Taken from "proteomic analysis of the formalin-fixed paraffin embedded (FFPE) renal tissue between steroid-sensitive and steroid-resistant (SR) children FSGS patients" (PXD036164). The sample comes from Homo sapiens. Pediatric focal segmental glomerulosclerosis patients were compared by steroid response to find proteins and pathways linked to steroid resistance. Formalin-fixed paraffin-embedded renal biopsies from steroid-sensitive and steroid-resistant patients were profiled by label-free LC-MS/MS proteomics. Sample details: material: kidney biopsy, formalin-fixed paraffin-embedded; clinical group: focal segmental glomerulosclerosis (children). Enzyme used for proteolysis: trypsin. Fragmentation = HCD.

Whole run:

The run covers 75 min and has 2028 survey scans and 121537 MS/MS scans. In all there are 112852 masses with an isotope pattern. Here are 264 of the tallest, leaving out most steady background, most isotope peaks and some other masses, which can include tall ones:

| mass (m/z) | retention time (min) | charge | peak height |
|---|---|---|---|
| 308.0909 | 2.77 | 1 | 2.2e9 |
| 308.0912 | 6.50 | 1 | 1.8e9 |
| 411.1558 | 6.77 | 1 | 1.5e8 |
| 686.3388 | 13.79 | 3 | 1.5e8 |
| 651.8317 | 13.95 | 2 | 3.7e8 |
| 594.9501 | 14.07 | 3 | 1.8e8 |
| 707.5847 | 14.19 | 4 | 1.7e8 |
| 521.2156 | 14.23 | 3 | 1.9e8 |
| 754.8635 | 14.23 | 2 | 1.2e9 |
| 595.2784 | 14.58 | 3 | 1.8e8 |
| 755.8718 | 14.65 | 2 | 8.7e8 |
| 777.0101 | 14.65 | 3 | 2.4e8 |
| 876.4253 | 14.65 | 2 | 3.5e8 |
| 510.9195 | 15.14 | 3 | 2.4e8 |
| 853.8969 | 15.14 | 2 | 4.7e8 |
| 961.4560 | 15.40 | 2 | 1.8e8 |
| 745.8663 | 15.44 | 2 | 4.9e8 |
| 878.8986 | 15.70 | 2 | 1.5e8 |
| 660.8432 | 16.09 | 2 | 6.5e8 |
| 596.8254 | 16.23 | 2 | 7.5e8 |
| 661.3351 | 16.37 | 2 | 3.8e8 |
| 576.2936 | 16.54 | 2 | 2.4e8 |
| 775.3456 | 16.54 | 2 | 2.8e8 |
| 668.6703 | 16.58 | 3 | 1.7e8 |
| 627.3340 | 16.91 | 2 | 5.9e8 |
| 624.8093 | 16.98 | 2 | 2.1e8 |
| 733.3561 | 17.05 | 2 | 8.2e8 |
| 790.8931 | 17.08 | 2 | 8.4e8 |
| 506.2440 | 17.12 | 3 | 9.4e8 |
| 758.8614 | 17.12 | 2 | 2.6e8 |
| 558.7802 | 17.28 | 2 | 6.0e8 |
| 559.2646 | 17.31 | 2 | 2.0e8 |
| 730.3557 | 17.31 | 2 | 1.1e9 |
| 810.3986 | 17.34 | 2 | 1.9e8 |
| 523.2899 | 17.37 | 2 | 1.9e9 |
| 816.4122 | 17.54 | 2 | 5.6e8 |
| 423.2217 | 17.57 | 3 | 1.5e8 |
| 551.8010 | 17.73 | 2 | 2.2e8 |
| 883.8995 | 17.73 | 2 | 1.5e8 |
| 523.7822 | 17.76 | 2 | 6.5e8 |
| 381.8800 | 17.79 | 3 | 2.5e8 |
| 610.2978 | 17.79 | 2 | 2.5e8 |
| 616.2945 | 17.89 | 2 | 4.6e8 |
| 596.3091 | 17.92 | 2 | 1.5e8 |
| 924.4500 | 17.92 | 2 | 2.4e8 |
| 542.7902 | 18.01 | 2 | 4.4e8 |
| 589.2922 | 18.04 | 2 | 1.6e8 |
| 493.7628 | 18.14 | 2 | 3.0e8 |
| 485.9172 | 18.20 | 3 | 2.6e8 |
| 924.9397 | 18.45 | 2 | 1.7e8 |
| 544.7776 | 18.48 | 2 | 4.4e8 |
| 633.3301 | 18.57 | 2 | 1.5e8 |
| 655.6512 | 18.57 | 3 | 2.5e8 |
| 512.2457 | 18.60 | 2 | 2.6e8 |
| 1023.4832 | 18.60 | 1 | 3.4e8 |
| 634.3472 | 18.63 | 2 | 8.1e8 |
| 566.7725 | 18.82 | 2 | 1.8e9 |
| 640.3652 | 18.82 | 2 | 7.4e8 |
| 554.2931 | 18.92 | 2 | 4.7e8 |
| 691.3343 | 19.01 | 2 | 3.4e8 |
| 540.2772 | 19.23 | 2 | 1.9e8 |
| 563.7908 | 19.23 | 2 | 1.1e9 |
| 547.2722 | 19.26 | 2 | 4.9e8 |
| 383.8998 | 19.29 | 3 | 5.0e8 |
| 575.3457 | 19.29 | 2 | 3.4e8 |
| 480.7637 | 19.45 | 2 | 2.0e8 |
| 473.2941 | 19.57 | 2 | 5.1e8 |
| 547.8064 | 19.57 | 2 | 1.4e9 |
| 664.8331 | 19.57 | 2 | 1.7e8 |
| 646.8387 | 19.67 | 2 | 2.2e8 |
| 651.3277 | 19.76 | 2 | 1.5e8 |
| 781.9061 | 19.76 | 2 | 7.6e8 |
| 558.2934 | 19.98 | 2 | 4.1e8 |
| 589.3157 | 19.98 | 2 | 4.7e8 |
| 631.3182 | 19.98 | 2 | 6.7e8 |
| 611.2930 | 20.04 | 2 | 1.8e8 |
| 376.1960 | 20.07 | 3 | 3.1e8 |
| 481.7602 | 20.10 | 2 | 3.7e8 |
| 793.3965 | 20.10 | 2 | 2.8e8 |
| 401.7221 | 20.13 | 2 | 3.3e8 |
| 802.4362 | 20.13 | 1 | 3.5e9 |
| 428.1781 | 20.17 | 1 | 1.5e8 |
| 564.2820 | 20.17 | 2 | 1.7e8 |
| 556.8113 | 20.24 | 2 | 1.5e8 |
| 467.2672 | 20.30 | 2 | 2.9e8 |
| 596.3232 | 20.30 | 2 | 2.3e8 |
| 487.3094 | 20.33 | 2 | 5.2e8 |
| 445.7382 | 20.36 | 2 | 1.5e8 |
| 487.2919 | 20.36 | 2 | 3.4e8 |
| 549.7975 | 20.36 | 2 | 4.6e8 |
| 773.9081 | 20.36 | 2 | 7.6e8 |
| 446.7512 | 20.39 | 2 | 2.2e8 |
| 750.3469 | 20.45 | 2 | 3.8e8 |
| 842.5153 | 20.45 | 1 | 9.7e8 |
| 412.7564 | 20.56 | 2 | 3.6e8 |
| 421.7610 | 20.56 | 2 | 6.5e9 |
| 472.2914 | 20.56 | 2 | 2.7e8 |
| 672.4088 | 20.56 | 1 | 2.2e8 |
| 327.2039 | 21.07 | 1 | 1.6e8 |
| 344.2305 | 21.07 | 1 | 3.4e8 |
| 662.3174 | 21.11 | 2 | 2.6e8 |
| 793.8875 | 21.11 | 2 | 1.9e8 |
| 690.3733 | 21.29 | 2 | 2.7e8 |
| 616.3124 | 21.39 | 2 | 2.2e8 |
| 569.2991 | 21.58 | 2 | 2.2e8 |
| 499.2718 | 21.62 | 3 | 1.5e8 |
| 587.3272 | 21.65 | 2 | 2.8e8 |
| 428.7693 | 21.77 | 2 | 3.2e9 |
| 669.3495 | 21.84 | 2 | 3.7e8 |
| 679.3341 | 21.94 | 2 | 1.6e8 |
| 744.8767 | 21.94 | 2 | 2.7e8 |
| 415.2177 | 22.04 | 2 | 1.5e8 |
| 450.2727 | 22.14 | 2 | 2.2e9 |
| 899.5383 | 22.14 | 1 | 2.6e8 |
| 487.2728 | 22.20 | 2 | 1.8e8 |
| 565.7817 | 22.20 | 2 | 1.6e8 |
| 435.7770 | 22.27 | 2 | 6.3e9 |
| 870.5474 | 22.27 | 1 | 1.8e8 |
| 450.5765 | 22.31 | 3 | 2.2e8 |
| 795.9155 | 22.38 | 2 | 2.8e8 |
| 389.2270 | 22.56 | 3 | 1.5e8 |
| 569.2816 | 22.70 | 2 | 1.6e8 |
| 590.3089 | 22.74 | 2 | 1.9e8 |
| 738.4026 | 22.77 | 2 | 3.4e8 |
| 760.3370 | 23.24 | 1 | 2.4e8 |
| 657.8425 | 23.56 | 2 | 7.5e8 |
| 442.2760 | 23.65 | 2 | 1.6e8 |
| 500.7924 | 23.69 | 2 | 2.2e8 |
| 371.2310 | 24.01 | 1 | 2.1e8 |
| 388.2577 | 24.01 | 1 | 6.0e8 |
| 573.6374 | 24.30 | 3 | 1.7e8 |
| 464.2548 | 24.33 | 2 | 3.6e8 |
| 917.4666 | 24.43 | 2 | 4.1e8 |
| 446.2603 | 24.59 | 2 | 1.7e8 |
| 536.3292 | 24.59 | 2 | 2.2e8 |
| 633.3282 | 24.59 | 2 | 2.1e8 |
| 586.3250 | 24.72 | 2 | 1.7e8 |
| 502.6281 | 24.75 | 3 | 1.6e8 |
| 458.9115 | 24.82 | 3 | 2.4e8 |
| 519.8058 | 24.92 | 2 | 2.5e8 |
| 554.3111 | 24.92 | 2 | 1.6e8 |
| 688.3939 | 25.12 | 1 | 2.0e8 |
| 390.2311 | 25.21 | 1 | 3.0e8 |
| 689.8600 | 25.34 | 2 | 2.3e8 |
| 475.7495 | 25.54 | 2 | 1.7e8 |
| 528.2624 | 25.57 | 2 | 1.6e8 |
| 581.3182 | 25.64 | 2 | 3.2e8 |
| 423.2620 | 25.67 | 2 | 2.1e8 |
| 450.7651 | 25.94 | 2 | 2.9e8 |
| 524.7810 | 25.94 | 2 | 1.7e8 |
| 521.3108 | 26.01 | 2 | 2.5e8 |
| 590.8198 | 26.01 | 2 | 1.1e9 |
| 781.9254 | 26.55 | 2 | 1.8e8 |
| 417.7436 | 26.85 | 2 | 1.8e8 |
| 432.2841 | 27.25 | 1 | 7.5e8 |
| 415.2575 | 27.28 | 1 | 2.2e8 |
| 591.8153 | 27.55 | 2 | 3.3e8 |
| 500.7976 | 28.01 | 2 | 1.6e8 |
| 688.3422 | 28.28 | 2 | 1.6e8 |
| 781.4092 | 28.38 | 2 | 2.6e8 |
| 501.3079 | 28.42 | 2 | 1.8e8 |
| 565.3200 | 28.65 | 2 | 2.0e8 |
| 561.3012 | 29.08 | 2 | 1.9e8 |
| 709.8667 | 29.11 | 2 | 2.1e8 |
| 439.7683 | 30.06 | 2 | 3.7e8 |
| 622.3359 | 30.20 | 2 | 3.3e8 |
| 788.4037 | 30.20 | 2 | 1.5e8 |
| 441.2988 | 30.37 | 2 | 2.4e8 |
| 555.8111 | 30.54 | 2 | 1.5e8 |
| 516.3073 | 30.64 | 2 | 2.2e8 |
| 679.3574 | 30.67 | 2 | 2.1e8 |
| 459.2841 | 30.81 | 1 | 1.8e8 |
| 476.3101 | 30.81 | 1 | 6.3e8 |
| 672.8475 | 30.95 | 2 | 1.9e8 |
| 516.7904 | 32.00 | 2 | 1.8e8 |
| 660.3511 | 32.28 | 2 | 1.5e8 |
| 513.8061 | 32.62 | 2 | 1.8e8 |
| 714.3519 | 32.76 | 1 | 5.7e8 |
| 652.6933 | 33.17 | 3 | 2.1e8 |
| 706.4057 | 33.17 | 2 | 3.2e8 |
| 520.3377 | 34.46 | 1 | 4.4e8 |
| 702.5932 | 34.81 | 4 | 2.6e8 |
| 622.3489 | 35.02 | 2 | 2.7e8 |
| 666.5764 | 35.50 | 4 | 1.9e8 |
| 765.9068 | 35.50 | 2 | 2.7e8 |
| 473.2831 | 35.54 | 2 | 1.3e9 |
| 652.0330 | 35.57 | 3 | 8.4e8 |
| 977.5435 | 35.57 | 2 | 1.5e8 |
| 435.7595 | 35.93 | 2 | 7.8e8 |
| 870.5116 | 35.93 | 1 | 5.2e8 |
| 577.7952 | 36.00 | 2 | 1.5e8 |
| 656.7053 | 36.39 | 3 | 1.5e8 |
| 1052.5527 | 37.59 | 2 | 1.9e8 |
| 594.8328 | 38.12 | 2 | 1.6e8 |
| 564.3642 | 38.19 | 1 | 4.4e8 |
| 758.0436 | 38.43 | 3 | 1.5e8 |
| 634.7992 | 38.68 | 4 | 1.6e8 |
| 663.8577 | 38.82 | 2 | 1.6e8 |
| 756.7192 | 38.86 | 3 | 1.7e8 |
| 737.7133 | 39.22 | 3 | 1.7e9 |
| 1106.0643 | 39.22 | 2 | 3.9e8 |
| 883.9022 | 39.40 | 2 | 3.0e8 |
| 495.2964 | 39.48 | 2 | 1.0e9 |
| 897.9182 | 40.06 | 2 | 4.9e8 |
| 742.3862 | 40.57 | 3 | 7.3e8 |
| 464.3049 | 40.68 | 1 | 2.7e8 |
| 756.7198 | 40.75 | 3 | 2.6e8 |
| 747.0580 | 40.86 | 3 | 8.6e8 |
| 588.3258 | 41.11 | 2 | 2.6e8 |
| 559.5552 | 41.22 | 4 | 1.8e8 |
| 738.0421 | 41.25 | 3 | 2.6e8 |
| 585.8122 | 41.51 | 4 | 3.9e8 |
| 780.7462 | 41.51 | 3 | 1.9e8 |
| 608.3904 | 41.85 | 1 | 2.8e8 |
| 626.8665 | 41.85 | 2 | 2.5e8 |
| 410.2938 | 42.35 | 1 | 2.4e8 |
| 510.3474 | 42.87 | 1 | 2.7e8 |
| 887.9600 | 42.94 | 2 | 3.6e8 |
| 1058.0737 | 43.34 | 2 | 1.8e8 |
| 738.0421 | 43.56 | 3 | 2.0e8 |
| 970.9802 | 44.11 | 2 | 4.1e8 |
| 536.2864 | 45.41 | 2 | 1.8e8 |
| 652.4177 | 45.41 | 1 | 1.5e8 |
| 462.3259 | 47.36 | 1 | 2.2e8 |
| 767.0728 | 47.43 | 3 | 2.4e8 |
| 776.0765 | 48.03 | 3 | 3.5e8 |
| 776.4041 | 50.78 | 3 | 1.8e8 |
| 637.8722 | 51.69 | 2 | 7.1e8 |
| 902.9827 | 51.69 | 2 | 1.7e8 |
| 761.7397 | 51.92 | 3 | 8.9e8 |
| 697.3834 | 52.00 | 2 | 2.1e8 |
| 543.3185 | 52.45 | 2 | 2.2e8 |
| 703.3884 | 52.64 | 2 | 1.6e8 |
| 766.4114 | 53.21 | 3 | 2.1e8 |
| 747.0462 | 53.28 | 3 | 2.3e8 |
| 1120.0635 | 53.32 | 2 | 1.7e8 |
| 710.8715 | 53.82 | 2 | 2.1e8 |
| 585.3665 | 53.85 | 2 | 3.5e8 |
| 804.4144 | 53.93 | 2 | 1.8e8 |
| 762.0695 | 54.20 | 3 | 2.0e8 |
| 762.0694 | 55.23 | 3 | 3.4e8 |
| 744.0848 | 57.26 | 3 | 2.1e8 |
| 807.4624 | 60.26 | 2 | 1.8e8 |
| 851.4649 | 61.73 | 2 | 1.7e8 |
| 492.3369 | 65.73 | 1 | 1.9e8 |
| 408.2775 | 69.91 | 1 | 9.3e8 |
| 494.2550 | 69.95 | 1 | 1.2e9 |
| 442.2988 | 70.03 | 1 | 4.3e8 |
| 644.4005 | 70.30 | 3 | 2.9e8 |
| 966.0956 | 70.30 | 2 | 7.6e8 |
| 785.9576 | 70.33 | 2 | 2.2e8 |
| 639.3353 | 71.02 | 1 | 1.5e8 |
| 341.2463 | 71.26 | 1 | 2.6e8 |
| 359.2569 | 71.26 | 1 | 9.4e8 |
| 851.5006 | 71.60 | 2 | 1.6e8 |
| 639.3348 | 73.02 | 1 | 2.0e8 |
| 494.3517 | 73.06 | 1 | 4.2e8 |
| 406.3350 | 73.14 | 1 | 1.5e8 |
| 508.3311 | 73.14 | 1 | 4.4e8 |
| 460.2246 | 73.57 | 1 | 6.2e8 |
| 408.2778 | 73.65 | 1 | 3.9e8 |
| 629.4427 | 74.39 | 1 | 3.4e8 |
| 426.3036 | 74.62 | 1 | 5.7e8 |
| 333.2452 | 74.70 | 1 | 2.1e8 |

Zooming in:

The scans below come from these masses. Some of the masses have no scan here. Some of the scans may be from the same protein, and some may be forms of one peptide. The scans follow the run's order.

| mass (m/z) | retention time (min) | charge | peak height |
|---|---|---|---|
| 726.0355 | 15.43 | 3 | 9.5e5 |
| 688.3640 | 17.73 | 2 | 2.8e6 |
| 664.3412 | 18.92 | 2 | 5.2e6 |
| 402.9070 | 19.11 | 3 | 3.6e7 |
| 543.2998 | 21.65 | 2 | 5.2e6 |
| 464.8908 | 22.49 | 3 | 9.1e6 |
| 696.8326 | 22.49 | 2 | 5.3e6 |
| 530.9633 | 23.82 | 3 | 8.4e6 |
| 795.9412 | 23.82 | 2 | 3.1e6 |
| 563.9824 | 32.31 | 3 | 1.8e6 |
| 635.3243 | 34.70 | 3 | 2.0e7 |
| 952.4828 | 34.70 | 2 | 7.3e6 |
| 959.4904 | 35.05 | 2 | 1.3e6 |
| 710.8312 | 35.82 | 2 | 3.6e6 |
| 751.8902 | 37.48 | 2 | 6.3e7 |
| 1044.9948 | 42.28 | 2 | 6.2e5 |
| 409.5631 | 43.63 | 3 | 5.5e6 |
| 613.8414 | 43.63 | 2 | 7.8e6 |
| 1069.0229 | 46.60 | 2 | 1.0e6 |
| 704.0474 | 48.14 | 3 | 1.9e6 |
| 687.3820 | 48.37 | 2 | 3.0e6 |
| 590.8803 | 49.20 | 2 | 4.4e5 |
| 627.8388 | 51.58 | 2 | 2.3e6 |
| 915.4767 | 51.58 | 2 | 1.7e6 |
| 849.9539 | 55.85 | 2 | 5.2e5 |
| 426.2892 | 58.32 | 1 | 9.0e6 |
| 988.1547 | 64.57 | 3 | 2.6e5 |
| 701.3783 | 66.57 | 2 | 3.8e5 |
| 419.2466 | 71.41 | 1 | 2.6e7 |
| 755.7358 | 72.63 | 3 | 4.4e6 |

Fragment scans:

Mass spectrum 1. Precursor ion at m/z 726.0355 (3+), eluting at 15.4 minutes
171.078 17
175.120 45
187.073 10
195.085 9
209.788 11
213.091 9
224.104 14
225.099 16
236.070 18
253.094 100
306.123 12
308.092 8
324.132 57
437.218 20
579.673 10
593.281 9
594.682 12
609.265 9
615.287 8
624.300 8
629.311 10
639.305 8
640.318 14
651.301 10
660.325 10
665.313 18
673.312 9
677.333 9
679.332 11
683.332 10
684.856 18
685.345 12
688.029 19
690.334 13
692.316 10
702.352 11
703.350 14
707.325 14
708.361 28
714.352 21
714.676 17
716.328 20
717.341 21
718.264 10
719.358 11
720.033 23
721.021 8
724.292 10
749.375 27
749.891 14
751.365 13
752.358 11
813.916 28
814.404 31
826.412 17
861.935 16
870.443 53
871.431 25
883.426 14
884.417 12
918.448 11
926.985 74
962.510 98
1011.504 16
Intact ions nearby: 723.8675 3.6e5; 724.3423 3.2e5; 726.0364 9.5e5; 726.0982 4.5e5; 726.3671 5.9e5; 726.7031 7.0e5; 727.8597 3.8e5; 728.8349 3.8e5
Explained peaks:
y1: 175.12
y8: 1011.50
y11++: 684.86
y12++: 749.38
y14++: 870.44
y15++: 926.99
y16++: 962.51
b2: 253.09
b3: 324.13
b4: 437.22
y14-NH3++: 861.94
b3-H2O: 306.12
b8-H2O: 918.45
b12-H2O++: 702.35
a2: 225.10
prec-H2O+++: 720.03
Hits:
- DHALLEEQSK[Methyl]QQSNEHLR (35%)

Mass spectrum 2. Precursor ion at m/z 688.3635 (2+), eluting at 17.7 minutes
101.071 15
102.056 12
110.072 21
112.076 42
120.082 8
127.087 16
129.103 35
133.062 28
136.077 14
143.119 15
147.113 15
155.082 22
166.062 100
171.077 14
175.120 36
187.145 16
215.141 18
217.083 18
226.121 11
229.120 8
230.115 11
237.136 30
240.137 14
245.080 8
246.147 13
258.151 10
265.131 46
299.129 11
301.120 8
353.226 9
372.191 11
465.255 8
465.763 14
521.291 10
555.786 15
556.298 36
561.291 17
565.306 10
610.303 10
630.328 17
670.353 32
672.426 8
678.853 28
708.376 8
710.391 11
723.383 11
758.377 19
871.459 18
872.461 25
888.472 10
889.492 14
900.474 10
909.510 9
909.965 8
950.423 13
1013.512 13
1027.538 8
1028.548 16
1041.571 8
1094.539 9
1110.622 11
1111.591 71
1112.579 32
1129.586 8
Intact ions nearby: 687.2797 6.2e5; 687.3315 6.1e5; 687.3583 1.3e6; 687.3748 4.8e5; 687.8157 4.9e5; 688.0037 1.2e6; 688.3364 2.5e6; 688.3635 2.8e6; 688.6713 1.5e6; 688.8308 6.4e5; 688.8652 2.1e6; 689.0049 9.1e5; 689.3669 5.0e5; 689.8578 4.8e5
Explained peaks:
y1: 147.11
y11: 1111.59
y11++: 556.30
b1: 166.06
b2: 265.13
y1-H2O: 129.10
y3-NH3: 372.19
a2: 237.14
imm. Q: 101.07
imm. H: 110.07
Hits:
- [Formyl]-HVPGGGNVQIQNK (40%)

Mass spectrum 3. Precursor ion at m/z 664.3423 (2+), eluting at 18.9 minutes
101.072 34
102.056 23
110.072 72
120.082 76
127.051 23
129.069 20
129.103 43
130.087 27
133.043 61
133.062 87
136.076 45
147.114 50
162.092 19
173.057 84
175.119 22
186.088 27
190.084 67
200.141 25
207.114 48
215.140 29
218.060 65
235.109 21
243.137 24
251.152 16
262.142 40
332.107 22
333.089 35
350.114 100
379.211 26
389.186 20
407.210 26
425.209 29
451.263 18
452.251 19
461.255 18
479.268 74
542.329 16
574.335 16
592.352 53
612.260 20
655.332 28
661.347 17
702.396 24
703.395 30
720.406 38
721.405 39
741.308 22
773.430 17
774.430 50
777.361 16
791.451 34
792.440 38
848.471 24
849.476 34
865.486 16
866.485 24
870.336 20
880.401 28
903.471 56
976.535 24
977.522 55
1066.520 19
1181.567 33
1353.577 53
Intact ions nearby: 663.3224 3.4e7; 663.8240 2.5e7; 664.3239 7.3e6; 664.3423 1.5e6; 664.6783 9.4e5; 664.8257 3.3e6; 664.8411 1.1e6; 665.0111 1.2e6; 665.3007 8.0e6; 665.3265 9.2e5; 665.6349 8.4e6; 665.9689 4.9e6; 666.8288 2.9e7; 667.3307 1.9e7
Explained peaks:
y1: 147.11
y2: 262.14
y3: 425.21
b5: 661.35
b6: 774.43
b7: 903.47
b9: 1181.57
y1-H2O: 129.10
y1-NH3: 130.09
prec-H2O++: 655.33
imm. E: 102.06
imm. H: 110.07
imm. Y: 136.08
Hits:
- [Formyl]-HRPELIEYDK (40%)

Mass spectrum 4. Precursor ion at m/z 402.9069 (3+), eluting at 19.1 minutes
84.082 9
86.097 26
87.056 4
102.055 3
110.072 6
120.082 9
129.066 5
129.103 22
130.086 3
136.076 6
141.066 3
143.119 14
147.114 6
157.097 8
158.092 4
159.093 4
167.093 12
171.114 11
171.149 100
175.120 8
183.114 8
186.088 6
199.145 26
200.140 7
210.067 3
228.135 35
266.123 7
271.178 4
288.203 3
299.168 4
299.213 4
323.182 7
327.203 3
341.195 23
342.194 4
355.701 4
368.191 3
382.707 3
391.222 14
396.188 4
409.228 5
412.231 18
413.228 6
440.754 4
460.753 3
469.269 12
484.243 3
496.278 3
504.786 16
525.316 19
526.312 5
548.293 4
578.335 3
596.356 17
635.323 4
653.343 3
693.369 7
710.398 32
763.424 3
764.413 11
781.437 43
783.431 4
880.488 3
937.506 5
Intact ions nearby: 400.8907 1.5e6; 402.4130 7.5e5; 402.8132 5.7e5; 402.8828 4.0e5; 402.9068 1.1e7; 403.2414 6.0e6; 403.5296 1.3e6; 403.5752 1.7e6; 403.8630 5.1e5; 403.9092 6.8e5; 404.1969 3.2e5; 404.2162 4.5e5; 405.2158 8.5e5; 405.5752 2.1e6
Explained peaks:
y1: 175.12
y2: 288.20
y6: 781.44
y6++: 391.22
b2: 157.10
y1-NH3: 158.09
y2-NH3: 271.18
y6-H2O: 763.42
y6-NH3: 764.41
y6-NH3++: 382.71
a2: 129.10
int. GVGI: 327.20
imm. L/I: 86.10
imm. Y: 136.08
Hits:
- VGVGIRSSYIR (45%)

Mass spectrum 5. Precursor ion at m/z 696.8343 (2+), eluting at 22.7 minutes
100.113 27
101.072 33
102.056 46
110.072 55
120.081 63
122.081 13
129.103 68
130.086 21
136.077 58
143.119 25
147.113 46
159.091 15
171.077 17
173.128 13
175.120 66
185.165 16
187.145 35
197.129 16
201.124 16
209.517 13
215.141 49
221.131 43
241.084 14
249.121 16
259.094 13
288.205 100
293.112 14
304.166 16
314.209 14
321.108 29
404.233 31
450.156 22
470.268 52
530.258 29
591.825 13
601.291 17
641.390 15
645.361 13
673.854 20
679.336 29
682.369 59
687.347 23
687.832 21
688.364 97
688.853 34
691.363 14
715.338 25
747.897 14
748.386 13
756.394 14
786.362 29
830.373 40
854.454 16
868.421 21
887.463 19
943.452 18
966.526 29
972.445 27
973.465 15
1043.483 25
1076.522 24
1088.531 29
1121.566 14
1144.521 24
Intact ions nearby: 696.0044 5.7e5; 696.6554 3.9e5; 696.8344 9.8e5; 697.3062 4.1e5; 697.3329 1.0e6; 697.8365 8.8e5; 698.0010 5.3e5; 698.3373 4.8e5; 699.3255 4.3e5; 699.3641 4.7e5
Explained peaks:
y1: 175.12
y2: 288.21
y6: 786.36
y7: 972.45
y8: 1043.48
y9: 1144.52
b2: 249.12
a2: 221.13
prec-H2O++: 687.83
imm. H: 110.07
imm. F: 120.08
imm. W: 159.09
Hits:
- TFTAWC[Carbamidomethyl]NSHLR (99%)

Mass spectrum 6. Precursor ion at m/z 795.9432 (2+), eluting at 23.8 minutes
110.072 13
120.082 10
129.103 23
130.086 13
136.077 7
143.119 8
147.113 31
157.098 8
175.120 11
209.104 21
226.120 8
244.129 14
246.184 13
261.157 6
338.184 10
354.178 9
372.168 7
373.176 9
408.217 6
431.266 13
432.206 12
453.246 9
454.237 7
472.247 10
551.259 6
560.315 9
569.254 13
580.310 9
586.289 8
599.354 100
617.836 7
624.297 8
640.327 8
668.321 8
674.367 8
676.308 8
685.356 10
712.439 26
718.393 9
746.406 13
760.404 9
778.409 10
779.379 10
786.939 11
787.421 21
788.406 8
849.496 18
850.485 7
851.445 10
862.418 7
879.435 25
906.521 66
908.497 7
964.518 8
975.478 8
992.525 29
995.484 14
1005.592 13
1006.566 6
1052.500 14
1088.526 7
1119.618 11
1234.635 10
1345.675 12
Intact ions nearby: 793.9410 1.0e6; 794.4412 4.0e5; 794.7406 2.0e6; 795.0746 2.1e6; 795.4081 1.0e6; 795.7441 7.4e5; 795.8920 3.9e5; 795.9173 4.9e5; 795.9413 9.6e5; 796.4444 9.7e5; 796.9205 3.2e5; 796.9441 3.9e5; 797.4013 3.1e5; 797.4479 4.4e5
Explained peaks:
y1: 147.11
y2: 246.18
y5: 431.27
y7: 599.35
y8: 712.44
y9: 849.50
y10: 906.52
y11: 1005.59
y12: 1119.62
y12++: 560.32
y13: 1234.64
y13++: 617.84
y14++: 674.37
y16++: 746.41
b2: 157.10
b3: 244.13
b5: 472.25
b6: 586.29
b7: 685.36
b9: 879.44
b10: 992.53
b15: 1345.68
y1-NH3: 130.09
b3-H2O: 226.12
b5-H2O: 454.24
b6-NH3: 569.25
b7-NH3: 668.32
b9-NH3: 862.42
b10-NH3: 975.48
a2: 129.10
a9: 851.45
prec-H2O++: 786.94
prec-NH3++: 787.42
int. PAGGA: 354.18
int. GSLD: 373.18
int. PAGGAV: 453.25
imm. H: 110.07
Hits:
- VGSLDNVGHLPAGGAVK (99%)

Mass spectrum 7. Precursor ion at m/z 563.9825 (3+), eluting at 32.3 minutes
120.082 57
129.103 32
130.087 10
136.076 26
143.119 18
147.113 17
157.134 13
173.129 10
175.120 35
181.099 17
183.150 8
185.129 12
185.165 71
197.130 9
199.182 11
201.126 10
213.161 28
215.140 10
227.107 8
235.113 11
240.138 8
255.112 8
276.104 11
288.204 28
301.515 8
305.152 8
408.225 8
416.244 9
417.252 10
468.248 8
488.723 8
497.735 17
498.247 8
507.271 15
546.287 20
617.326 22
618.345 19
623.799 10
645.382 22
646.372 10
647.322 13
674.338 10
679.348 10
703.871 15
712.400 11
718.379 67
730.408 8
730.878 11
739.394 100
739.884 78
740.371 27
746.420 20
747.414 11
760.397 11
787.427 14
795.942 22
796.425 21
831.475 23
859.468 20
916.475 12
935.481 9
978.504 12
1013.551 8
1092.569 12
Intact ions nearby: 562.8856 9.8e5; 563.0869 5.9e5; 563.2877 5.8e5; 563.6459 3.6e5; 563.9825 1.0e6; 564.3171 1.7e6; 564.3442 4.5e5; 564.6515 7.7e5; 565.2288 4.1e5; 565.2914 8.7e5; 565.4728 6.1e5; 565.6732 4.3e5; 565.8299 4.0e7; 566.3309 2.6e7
Explained peaks:
y1: 175.12
y2: 288.20
y3: 417.25
y4: 546.29
y5: 617.33
y6: 718.38
y9: 1092.57
y12++: 703.87
y13++: 739.39
y14++: 795.94
b2: 213.16
b7: 712.40
b8: 859.47
y13-NH3++: 730.88
y14-NH3++: 787.43
a2: 185.17
a8: 831.48
int. LA-CO: 157.13
int. LA: 185.13
int. IT-H2O: 197.13
int. IT: 215.14
imm. F: 120.08
Hits:
- VLAGDK[Methyl]NFITAEELR (70%)
- VLAGD[Methyl]KNFITAEELR (15%)
Localization is not certain.

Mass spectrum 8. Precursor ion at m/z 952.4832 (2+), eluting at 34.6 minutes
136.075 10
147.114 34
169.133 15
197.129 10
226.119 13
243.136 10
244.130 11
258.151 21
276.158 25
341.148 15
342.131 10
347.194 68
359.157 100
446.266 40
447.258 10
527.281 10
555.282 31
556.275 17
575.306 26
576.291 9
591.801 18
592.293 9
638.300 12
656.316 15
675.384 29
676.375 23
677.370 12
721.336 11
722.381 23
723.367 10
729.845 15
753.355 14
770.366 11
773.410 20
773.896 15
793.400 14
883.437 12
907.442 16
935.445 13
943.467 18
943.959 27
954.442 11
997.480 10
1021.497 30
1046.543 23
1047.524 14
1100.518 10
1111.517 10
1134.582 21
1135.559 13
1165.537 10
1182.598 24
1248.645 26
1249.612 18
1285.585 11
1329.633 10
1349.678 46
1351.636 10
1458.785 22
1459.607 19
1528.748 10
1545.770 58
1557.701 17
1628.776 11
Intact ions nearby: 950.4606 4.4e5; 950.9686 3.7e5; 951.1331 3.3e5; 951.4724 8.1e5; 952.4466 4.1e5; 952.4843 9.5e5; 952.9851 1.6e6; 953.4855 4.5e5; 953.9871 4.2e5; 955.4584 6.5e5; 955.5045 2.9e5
Explained peaks:
y1: 147.11
y2: 276.16
y3: 347.19
y4: 446.27
y5: 575.31
y6: 722.38
y7: 793.40
y8: 907.44
y9: 1021.50
y10: 1134.58
y11: 1248.65
y12: 1349.68
y14: 1545.77
y14++: 773.41
b2: 244.13
b3: 359.16
b5: 555.28
b6: 656.32
b7: 770.37
b8: 883.44
b9: 997.48
b10: 1111.52
b10++: 556.28
b11: 1182.60
b11++: 591.80
b12: 1329.63
b13++: 729.85
b15: 1628.78
y14-NH3: 1528.75
b2-H2O: 226.12
b3-H2O: 341.15
b3-NH3: 342.13
b7-NH3: 753.36
b11-NH3: 1165.54
b13-NH3++: 721.34
a5: 527.28
prec-H2O++: 943.47
prec-NH3++: 943.96
int. PV-CO: 169.13
int. PV: 197.13
Hits:
- KDDPVTNLNNAFEVAEK (99%)

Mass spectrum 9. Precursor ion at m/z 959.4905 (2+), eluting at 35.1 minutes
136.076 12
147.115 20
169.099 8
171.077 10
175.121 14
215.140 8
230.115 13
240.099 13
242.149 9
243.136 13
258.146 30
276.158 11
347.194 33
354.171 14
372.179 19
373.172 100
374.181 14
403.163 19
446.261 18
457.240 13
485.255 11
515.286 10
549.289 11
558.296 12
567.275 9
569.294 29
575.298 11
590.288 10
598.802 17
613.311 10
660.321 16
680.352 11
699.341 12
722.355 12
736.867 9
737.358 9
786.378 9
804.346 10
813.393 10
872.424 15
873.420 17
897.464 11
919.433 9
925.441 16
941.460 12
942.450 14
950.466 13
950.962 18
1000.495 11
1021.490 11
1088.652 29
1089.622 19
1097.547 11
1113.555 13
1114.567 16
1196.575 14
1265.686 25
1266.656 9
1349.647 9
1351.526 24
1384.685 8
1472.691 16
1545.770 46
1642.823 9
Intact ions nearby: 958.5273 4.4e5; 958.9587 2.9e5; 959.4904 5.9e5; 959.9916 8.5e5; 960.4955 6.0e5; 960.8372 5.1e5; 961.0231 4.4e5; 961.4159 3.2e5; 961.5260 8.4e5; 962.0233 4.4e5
Compared with scan 8, this peptide measures about 14.01 Da heavier. Shared peaks include scan 8's y1, y2, y3, y4, y5, y9 and y14. Shifted by that mass, divided by the ion's charge: scan 8's b2 to 258.15, b3 to 373.17, b5 to 569.29, b8 to 897.46, b11++ to 598.80.
Explained peaks:
y1: 147.12
y2: 276.16
y3: 347.19
y4: 446.26
y5: 575.30
y9: 1021.49
y12: 1349.65
y14: 1545.77
b2: 258.15
b3: 373.17
b5: 569.29
b8: 897.46
b11: 1196.58
b11++: 598.80
b13: 1472.69
b13++: 736.87
b14++: 786.38
b15: 1642.82
b11-NH3++: 590.29
b15-NH3++: 813.39
prec-H2O++: 950.47
prec-NH3++: 950.96
Hits:
- K[Methyl]DDPVTNLNNAFEVAEK (55%)
- KDD[Methyl]PVTNLNNAFEVAEK (25%)
- KD[Methyl]DPVTNLNNAFEVAEK (10%)
Localization is not certain.

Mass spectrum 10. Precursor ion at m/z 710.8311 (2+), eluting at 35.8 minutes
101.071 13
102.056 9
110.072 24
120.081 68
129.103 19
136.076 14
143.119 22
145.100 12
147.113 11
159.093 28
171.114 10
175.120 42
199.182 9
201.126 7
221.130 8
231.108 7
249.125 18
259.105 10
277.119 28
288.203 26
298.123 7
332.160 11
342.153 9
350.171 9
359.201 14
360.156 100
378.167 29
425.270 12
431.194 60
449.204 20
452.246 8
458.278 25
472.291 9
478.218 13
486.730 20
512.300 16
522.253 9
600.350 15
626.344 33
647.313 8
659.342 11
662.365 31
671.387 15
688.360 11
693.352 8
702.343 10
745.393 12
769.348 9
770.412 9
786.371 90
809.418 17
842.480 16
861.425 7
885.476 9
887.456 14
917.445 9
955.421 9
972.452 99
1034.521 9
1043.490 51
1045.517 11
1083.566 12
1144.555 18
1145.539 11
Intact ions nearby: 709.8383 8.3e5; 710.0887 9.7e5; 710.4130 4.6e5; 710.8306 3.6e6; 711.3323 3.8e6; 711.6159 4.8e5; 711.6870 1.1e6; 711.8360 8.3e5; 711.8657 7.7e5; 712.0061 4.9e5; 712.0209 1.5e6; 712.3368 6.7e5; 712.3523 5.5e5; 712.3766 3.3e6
Compared with scan 5, this peptide measures about 27.99 Da heavier. Shared peaks include that scan's y1, y2, y6, y7 and y8. Shifted by that mass: that scan's b2 to 277.12.
Explained peaks:
y1: 175.12
y2: 288.20
y3: 425.27
y4: 512.30
y5: 626.34
y6: 786.37
y7: 972.45
y7++: 486.73
y8: 1043.49
y8++: 522.25
y9: 1144.56
b2: 277.12
b3: 378.17
b4: 449.20
y6-NH3: 769.35
y7-NH3: 955.42
y7-NH3++: 478.22
b2-H2O: 259.11
b3-H2O: 360.16
b4-H2O: 431.19
a1: 102.06
a2: 249.13
a3: 350.17
imm. H: 110.07
imm. F: 120.08
imm. W: 159.09
Hits:
- [Formyl]-TFTAWC[Carbamidomethyl]NSHLR (90%)

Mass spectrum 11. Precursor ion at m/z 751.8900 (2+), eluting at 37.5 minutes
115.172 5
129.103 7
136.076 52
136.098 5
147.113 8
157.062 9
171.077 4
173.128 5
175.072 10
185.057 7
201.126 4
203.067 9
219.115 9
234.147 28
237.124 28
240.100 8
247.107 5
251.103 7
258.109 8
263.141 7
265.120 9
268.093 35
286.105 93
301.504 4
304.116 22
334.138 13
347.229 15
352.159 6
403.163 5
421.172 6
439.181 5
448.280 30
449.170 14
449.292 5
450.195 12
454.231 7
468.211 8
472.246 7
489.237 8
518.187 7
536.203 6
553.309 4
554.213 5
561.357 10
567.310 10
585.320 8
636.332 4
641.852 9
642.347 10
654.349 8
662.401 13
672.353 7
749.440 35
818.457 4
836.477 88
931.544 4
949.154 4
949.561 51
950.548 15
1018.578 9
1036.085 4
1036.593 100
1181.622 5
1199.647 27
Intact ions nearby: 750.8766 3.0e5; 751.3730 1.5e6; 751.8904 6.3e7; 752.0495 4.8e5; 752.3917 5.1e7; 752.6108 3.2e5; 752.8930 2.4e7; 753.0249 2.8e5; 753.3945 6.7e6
Explained peaks:
y1: 147.11
y2: 234.15
y3: 347.23
y4: 448.28
y5: 561.36
y6: 662.40
y7: 749.44
y8: 836.48
y9: 949.56
y10: 1036.59
y11: 1199.65
b2: 203.07
b3: 304.12
b5: 554.21
y1-H2O: 129.10
y8-H2O: 818.46
y9-H2O: 931.54
y10-H2O: 1018.58
y11-H2O: 1181.62
y12-H2O++: 641.85
y12-NH3++: 642.35
b2-H2O: 185.06
b3-H2O: 286.11
b4-H2O: 449.17
b5-H2O: 536.20
a2: 175.07
int. SL-CO: 173.13
int. SL: 201.13
int. TY-CO: 237.12
int. TY-H2O: 247.11
int. YS: 251.10
int. TY: 265.12
int. STYS: 439.18
imm. Y: 136.08
Hits:
- DSTYSLSSTLTLSK (99%)

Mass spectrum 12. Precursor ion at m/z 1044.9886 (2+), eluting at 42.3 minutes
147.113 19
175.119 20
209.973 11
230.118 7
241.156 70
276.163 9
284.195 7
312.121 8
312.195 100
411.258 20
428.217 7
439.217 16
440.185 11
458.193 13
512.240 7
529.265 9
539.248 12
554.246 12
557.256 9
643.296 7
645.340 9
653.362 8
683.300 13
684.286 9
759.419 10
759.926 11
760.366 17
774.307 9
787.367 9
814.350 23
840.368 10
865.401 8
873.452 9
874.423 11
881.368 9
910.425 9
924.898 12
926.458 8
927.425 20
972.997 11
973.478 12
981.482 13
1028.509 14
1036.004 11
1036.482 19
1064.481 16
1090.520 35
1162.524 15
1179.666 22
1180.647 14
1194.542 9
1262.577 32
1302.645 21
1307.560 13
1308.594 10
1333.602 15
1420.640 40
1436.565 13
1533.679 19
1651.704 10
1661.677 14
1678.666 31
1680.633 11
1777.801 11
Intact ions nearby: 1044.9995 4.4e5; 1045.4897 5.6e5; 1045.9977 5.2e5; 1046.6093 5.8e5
Explained peaks:
y1: 147.11
y3: 439.22
y4: 554.25
y5: 683.30
y7: 927.43
y8: 1064.48
y10: 1307.56
y14: 1777.80
y15++: 924.90
b2: 241.16
b3: 312.20
b4: 411.26
b6: 653.36
y12-NH3++: 774.31
y13-NH3: 1661.68
a3: 284.20
prec-NH3++: 1036.48
Hits:
- [Formyl]-VLAVNQENEHLMEDYEK (90%)

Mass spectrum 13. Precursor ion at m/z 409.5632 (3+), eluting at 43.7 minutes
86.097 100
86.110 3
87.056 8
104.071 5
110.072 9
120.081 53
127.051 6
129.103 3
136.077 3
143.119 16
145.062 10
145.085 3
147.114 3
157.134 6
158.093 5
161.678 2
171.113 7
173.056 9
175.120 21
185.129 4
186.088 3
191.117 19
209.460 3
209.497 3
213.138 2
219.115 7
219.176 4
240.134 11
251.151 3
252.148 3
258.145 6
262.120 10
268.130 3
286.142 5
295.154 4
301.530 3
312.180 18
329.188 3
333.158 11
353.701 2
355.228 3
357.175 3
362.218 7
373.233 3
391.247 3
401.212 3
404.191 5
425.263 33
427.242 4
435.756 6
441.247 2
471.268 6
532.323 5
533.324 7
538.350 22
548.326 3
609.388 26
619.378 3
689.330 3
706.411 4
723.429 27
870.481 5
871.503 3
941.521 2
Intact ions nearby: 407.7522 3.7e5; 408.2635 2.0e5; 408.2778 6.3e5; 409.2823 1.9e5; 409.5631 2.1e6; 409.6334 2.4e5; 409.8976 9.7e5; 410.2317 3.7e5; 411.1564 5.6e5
Explained peaks:
y1: 175.12
y2: 312.18
y3: 425.26
y3++: 213.14
y4: 538.35
y5: 609.39
y6: 723.43
y6++: 362.22
y7++: 435.76
y8: 941.52
y8++: 471.27
b2: 173.06
b3: 286.14
b4: 357.18
b7: 689.33
y1-NH3: 158.09
y2-NH3: 295.15
y6-NH3: 706.41
y6-NH3++: 353.70
y7-NH3++: 427.24
b3-H2O: 268.13
a2: 145.06
a3: 258.15
int. GL-CO: 143.12
int. LA-CO: 157.13
int. GL: 171.11
int. LA: 185.13
int. NA: 186.09
int. AF-CO: 191.12
int. AF: 219.12
int. IH: 251.15
int. FN: 262.12
int. AFN: 333.16
imm. L/I: 86.10
imm. N: 87.06
imm. H: 110.07
imm. F: 120.08
Hits:
- DGLAFNALIHR (99%)

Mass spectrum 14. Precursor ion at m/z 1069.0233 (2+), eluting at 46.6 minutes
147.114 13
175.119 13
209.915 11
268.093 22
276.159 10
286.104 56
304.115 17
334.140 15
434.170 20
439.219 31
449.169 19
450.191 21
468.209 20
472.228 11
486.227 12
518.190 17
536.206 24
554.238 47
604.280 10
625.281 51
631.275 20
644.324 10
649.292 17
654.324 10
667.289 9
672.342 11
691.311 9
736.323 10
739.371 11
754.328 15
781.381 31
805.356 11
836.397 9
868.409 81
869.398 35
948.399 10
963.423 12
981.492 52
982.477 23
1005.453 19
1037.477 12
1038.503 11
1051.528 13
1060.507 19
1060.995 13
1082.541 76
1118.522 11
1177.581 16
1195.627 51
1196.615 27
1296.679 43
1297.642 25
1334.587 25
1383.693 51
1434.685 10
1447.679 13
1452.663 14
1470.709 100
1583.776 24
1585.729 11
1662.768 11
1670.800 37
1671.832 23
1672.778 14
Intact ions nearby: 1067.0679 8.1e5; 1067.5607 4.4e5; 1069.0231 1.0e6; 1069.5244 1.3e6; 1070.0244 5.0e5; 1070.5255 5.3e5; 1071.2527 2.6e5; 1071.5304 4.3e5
Compared with scan 11, this peptide measures about 634.27 Da heavier. The peaks in common include scan 11's b3 and y1. Shifted by that mass: scan 11's y2 to 868.41 (y7 here), y3 to 981.49 (y8 here), y4 to 1082.54 (y9 here), y5 to 1195.63 (y10 here), y6 to 1296.68 (y11 here).
Explained peaks:
y1: 147.11
y2: 276.16
y3: 439.22
y4: 554.24
y5: 625.28
y6: 781.38
y7: 868.41
y8: 981.49
y9: 1082.54
y10: 1195.63
y11: 1296.68
y12: 1383.69
y13: 1470.71
b3: 304.12
b6: 667.29
b7: 754.33
b15: 1583.78
b3-H2O: 286.10
b4-H2O: 449.17
b5-H2O: 536.21
b6-H2O: 649.29
b7-H2O: 736.32
b10-H2O: 1037.48
prec-NH3++: 1060.51
Hits:
- DSTYSLSSTLTLSK[Formyl]ADYEK (90%)

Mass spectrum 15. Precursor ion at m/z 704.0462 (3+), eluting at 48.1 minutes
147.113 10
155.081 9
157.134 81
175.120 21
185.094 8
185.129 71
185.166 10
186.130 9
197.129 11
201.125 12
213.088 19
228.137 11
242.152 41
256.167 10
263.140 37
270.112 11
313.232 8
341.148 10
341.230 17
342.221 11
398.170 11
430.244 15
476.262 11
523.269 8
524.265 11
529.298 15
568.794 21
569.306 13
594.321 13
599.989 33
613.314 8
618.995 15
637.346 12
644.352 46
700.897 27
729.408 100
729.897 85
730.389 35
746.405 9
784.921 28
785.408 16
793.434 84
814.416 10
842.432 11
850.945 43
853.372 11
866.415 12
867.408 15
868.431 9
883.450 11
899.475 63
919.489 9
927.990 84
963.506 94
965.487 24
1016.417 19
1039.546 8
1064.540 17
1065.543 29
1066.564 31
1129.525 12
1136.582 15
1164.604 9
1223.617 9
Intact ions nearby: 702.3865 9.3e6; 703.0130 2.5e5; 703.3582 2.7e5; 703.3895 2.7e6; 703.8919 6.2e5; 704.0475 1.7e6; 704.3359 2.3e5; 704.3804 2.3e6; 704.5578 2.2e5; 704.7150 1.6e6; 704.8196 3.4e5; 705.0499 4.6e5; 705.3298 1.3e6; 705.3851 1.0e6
Explained peaks:
y1: 175.12
y4: 430.24
y9++: 529.30
y11++: 644.35
y12++: 700.90
y13++: 729.41
y14++: 793.43
y15++: 850.95
y16++: 899.48
y17++: 927.99
y17+++: 619.00
y18++: 963.51
b2: 185.13
b3: 256.17
y7-NH3: 814.42
y14-NH3++: 784.92
y15-NH3++: 842.43
y17-NH3++: 919.49
a2: 157.13
int. GP: 155.08
int. PS: 185.09
int. PD: 213.09
int. LAG: 242.15
int. GPD: 270.11
int. PDQ: 341.15
int. GPDQ: 398.17
Hits:
- ALAGPDQGITEILMNRPSAR (99%)

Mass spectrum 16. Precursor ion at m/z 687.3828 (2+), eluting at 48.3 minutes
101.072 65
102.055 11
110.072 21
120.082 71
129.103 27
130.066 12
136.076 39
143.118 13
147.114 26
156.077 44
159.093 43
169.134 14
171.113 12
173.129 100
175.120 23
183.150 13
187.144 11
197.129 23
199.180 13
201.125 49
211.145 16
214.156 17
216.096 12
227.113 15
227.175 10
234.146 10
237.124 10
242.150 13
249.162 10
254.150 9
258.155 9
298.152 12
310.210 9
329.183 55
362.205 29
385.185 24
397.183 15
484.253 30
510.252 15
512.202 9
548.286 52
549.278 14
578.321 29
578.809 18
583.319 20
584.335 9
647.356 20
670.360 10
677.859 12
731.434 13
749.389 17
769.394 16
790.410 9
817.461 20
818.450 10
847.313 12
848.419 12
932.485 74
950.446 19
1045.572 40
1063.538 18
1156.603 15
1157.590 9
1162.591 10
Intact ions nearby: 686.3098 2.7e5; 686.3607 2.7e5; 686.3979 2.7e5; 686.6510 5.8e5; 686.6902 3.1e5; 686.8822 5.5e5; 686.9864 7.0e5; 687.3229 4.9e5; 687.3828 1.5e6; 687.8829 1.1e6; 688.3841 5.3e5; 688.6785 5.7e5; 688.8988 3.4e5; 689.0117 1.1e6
Explained peaks:
y1: 147.11
y2: 234.15
y4: 362.21
y5: 548.29
y6: 647.36
y8: 817.46
y9: 932.49
y10: 1045.57
b2: 201.13
b3: 329.18
y1-H2O: 129.10
y11-NH3: 1156.60
y11-H2O++: 578.32
y11-NH3++: 578.81
a2: 173.13
int. GL-CO: 143.12
int. GL: 171.11
int. IQ-CO: 214.16
int. IQ: 242.15
imm. Q: 101.07
imm. W: 159.09
Hits:
- SIQLDGLVWGASK (99%)

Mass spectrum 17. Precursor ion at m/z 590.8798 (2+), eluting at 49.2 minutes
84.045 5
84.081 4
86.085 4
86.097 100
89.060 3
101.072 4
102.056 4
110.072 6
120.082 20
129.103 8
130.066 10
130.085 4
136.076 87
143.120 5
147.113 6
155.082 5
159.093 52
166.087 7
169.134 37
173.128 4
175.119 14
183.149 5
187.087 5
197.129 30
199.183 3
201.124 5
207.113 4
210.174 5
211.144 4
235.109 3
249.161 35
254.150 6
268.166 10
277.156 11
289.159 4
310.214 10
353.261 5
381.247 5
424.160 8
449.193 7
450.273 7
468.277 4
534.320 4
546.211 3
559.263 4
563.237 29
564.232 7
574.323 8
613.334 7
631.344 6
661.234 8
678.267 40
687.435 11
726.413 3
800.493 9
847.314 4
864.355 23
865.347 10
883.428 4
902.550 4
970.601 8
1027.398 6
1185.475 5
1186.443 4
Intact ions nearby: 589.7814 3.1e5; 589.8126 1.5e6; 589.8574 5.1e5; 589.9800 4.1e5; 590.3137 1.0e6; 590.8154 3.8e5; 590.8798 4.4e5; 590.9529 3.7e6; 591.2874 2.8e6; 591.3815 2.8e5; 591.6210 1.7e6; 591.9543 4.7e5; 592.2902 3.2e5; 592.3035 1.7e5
Explained peaks:
y1: 175.12
y6: 574.32
y8: 800.49
y10: 970.60
b2: 211.14
b3: 268.17
b4: 381.25
a2: 183.15
imm. L/I: 86.10
Hits:
- IPGIIIAASAVR (90%)
Probably mixed in: IYPVLGTYWDNC[Carbamidomethyl]NR (3+), giving b2 277.16, y2 289.16, y3 449.19, y4 563.24, y7 1027.40, y9 1185.48

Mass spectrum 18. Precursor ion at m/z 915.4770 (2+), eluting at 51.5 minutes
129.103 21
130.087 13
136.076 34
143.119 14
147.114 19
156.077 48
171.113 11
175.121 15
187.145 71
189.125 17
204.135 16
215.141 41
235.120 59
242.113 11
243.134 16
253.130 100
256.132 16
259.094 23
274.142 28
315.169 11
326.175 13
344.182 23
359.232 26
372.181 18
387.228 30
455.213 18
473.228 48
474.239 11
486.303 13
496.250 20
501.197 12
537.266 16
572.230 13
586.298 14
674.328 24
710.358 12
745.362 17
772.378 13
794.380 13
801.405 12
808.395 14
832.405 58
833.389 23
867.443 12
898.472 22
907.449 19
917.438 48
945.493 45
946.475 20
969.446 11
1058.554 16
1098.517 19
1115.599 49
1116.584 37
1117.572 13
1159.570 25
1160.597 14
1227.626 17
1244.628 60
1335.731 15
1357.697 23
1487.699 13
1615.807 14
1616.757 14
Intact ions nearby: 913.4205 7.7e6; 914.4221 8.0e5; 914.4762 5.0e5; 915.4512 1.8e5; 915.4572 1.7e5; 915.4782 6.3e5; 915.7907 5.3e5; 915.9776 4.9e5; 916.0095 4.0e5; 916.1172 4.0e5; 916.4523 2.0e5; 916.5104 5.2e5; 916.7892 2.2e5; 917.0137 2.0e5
Explained peaks:
y1: 147.11
y4: 537.27
y5: 674.33
y6: 745.36
y7: 832.41
y8: 945.49
y9: 1058.55
y10: 1115.60
y11: 1244.63
y12: 1357.70
y14: 1615.81
y14++: 808.40
b2: 215.14
b3: 344.18
b4: 473.23
b5: 586.30
b7: 772.38
y1-H2O: 129.10
y1-NH3: 130.09
b3-H2O: 326.18
b4-H2O: 455.21
b8-H2O: 867.44
a2: 187.15
int. GL-CO: 143.12
int. GL: 171.11
int. IE: 243.13
int. EE: 259.09
Hits:
- TIEEIEGLISAHDQFK (99%)

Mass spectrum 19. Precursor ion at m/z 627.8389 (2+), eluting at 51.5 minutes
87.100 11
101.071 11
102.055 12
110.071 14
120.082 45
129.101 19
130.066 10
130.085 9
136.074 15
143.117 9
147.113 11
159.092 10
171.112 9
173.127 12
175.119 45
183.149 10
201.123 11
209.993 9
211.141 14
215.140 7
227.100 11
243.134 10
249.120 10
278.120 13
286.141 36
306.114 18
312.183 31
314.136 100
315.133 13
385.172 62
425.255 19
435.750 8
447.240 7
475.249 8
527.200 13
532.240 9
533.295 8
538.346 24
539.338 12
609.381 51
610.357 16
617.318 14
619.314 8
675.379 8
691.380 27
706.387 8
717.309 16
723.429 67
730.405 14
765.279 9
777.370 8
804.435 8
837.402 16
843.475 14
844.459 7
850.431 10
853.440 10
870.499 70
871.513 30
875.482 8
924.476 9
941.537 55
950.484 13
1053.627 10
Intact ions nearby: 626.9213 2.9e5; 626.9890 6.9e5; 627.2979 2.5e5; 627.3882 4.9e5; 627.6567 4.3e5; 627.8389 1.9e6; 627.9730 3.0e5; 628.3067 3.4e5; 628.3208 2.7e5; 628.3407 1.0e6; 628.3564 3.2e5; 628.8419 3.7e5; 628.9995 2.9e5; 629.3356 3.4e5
Against scan 13, the neutral mass is about 28.00 Da heavier. The peaks in common include that scan's y1, y2, y3, y4, y5, y6, y7++ and y8. Moved by the same mass: that scan's b3 to 314.14, b4 to 385.17, b7 to 717.31.
Explained peaks:
y1: 175.12
y2: 312.18
y3: 425.26
y4: 538.35
y5: 609.38
y6: 723.43
y7: 870.50
y7++: 435.75
y8: 941.54
b3: 314.14
b4: 385.17
b5: 532.24
b7: 717.31
y6-NH3: 706.39
a3: 286.14
prec-NH3++: 619.31
int. GL-CO: 143.12
int. GL: 171.11
imm. H: 110.07
imm. F: 120.08
Hits:
- [Formyl]-DGLAFNALIHR (90%)

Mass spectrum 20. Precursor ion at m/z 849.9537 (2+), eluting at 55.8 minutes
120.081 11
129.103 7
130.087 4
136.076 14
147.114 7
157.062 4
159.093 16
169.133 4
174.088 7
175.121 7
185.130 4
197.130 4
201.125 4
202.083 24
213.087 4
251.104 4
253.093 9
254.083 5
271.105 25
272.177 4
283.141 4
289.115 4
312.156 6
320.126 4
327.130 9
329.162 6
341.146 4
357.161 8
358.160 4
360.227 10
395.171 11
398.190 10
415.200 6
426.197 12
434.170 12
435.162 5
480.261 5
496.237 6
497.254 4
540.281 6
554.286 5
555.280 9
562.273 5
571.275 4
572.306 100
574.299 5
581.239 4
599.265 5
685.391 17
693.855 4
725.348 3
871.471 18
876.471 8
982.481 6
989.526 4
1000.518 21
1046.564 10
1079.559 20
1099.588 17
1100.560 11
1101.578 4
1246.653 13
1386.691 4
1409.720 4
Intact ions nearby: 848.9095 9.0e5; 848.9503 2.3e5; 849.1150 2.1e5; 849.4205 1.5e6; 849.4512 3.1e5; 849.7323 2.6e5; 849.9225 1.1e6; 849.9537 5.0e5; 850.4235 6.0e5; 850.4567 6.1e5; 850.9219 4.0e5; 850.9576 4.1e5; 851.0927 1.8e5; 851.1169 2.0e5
Compared with scan 15, the neutral mass is about 411.22 Da lighter. Recurring here: that scan's b2 and y1. Shifted by that mass, divided by the ion's charge: that scan's y16++ to 693.86 (y12++ here).
Explained peaks:
y1: 175.12
y7: 876.47
y8: 989.53
y9: 1046.56
y12: 1386.69
y12++: 693.86
b2: 185.13
Hits:
- ALAGPDQGITEILMNR (70%)

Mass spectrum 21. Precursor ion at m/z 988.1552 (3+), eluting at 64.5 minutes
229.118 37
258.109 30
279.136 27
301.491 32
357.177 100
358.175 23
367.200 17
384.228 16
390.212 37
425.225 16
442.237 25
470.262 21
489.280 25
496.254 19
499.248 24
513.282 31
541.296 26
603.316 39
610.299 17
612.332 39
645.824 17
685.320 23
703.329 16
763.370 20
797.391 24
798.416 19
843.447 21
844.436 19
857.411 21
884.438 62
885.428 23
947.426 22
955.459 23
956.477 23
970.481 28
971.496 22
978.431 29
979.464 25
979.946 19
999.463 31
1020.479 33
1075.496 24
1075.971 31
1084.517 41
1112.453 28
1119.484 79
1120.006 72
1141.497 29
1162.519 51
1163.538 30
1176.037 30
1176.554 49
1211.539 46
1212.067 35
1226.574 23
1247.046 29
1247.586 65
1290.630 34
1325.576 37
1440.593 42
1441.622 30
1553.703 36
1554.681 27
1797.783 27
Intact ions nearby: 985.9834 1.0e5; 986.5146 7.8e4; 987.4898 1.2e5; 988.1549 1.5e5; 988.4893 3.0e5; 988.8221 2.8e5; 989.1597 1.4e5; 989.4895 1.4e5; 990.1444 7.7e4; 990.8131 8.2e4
Explained peaks:
y3: 390.21
y4: 489.28
y5: 603.32
y6: 797.39
y7: 884.44
y8: 999.46
y9: 1162.52
y10: 1325.58
y11: 1440.59
y12: 1553.70
y19++: 1176.04
b2: 229.12
b3: 357.18
b4: 470.26
b5: 541.30
b6: 612.33
Hits:
- VEQIAAIAQELNELDYYDSH[Carbamidomethyl]NVNTR (90%)

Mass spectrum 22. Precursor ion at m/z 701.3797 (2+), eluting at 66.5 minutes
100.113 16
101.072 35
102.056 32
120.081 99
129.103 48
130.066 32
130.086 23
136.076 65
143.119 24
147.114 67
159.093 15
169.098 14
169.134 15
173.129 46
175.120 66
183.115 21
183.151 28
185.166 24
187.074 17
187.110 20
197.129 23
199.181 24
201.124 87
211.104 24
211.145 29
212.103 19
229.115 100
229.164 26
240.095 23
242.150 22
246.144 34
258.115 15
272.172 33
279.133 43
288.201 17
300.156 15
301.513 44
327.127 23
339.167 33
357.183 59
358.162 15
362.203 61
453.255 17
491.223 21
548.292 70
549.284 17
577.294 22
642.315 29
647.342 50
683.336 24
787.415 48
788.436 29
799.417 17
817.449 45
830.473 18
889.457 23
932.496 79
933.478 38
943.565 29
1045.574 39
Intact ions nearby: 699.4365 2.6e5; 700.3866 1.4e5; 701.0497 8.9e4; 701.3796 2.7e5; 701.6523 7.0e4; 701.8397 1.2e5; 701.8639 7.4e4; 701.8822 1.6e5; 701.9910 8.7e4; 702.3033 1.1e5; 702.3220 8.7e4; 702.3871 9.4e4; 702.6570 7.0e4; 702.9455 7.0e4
Compared with scan 16, the neutral mass is about 27.99 Da heavier. The peaks in common include scan 16's y1, y4, y5, y6, y8, y9 and y10. Shifted by that mass: that scan's b2 to 229.12, b3 to 357.18.
Explained peaks:
y1: 147.11
y4: 362.20
y5: 548.29
y6: 647.34
y8: 817.45
y9: 932.50
y10: 1045.57
b2: 229.12
b3: 357.18
b6: 642.32
y1-H2O: 129.10
y1-NH3: 130.09
b2-H2O: 211.10
b3-H2O: 339.17
a2: 201.12
imm. Q: 101.07
imm. W: 159.09
Hits:
- [Formyl]-SIQLDGLVWGASK (75%)

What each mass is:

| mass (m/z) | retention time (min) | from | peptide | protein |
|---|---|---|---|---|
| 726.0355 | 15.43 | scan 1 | DHALLEEQSK[Methyl]QQSNEHLR (only a guess) | ACTN4, if the peptide is right |
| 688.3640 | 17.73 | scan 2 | [Formyl]-HVPGGGNVQIQNK (only a guess) | MAP4, if the peptide is right |
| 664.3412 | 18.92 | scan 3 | [Formyl]-HRPELIEYDK (only a guess) | ACTN4, if the peptide is right |
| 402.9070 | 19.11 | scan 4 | VGVGIRSSYIR (only a guess) | MCM5, if the peptide is right |
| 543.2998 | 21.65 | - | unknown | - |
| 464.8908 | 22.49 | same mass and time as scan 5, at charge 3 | TFTAWC[Carbamidomethyl]NSHLR | ACTN4 (or a close relative) |
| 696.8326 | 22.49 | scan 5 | TFTAWC[Carbamidomethyl]NSHLR | ACTN4 (or a close relative) |
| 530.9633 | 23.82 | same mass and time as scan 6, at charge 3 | VGSLDNVGHLPAGGAVK | MAP4 |
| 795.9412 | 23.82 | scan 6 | VGSLDNVGHLPAGGAVK | MAP4 |
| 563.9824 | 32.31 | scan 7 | VLAGDK[Methyl]NFITAEELR (site uncertain) | ACTN4 |
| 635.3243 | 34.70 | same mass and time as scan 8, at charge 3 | KDDPVTNLNNAFEVAEK | ACTN4 |
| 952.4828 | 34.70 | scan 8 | KDDPVTNLNNAFEVAEK | ACTN4 |
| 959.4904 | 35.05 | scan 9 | K[Methyl]DDPVTNLNNAFEVAEK (site uncertain) | ACTN4 |
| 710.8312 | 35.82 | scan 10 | [Formyl]-TFTAWC[Carbamidomethyl]NSHLR | ACTN4 (or a close relative) |
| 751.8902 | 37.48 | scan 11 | DSTYSLSSTLTLSK | IGKC (or a close relative) |
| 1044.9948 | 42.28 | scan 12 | [Formyl]-VLAVNQENEHLMEDYEK | ACTN4 |
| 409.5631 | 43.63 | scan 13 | DGLAFNALIHR | ACTN4 (or a close relative) |
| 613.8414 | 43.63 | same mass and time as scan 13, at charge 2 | DGLAFNALIHR | ACTN4 (or a close relative) |
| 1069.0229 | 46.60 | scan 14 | DSTYSLSSTLTLSK[Formyl]ADYEK | IGKC (or a close relative) |
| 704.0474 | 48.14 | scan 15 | ALAGPDQGITEILMNRPSAR | ECHDC2 |
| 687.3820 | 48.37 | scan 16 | SIQLDGLVWGASK | EEF1D |
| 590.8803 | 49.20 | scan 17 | IPGIIIAASAVR | MCM5 |
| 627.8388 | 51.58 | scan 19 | [Formyl]-DGLAFNALIHR | ACTN4 (or a close relative) |
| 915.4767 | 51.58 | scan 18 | TIEEIEGLISAHDQFK | ACTN4 |
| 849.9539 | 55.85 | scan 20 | ALAGPDQGITEILMNR (uncertain) | ECHDC2, if the peptide is right |
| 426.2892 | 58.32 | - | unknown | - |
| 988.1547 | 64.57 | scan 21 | VEQIAAIAQELNELDYYDSH[Carbamidomethyl]NVNTR | ACTN4 |
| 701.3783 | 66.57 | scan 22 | [Formyl]-SIQLDGLVWGASK (uncertain) | EEF1D, if the peptide is right |
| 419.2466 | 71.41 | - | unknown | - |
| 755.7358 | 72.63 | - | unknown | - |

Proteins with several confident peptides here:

- Scans 5, 7, 8, 9, 10, 12, 13, 18, 19 and 21: 7 peptides of Alpha-actinin-4 (ACTN4, O43707). These scans cover residues 55-65, 194-204, 217-233, 284-300, 470-494, 559-574 and 854-868 of its 911 residues. 2 of the peptides could also come from a close relative. Scans 1 and 3 may belong here too.
- Scans 11 and 14: 2 peptides of Immunoglobulin kappa constant (IGKC, P01834). These scans cover residues 63-81 of its 107 residues. Each could also come from a close relative.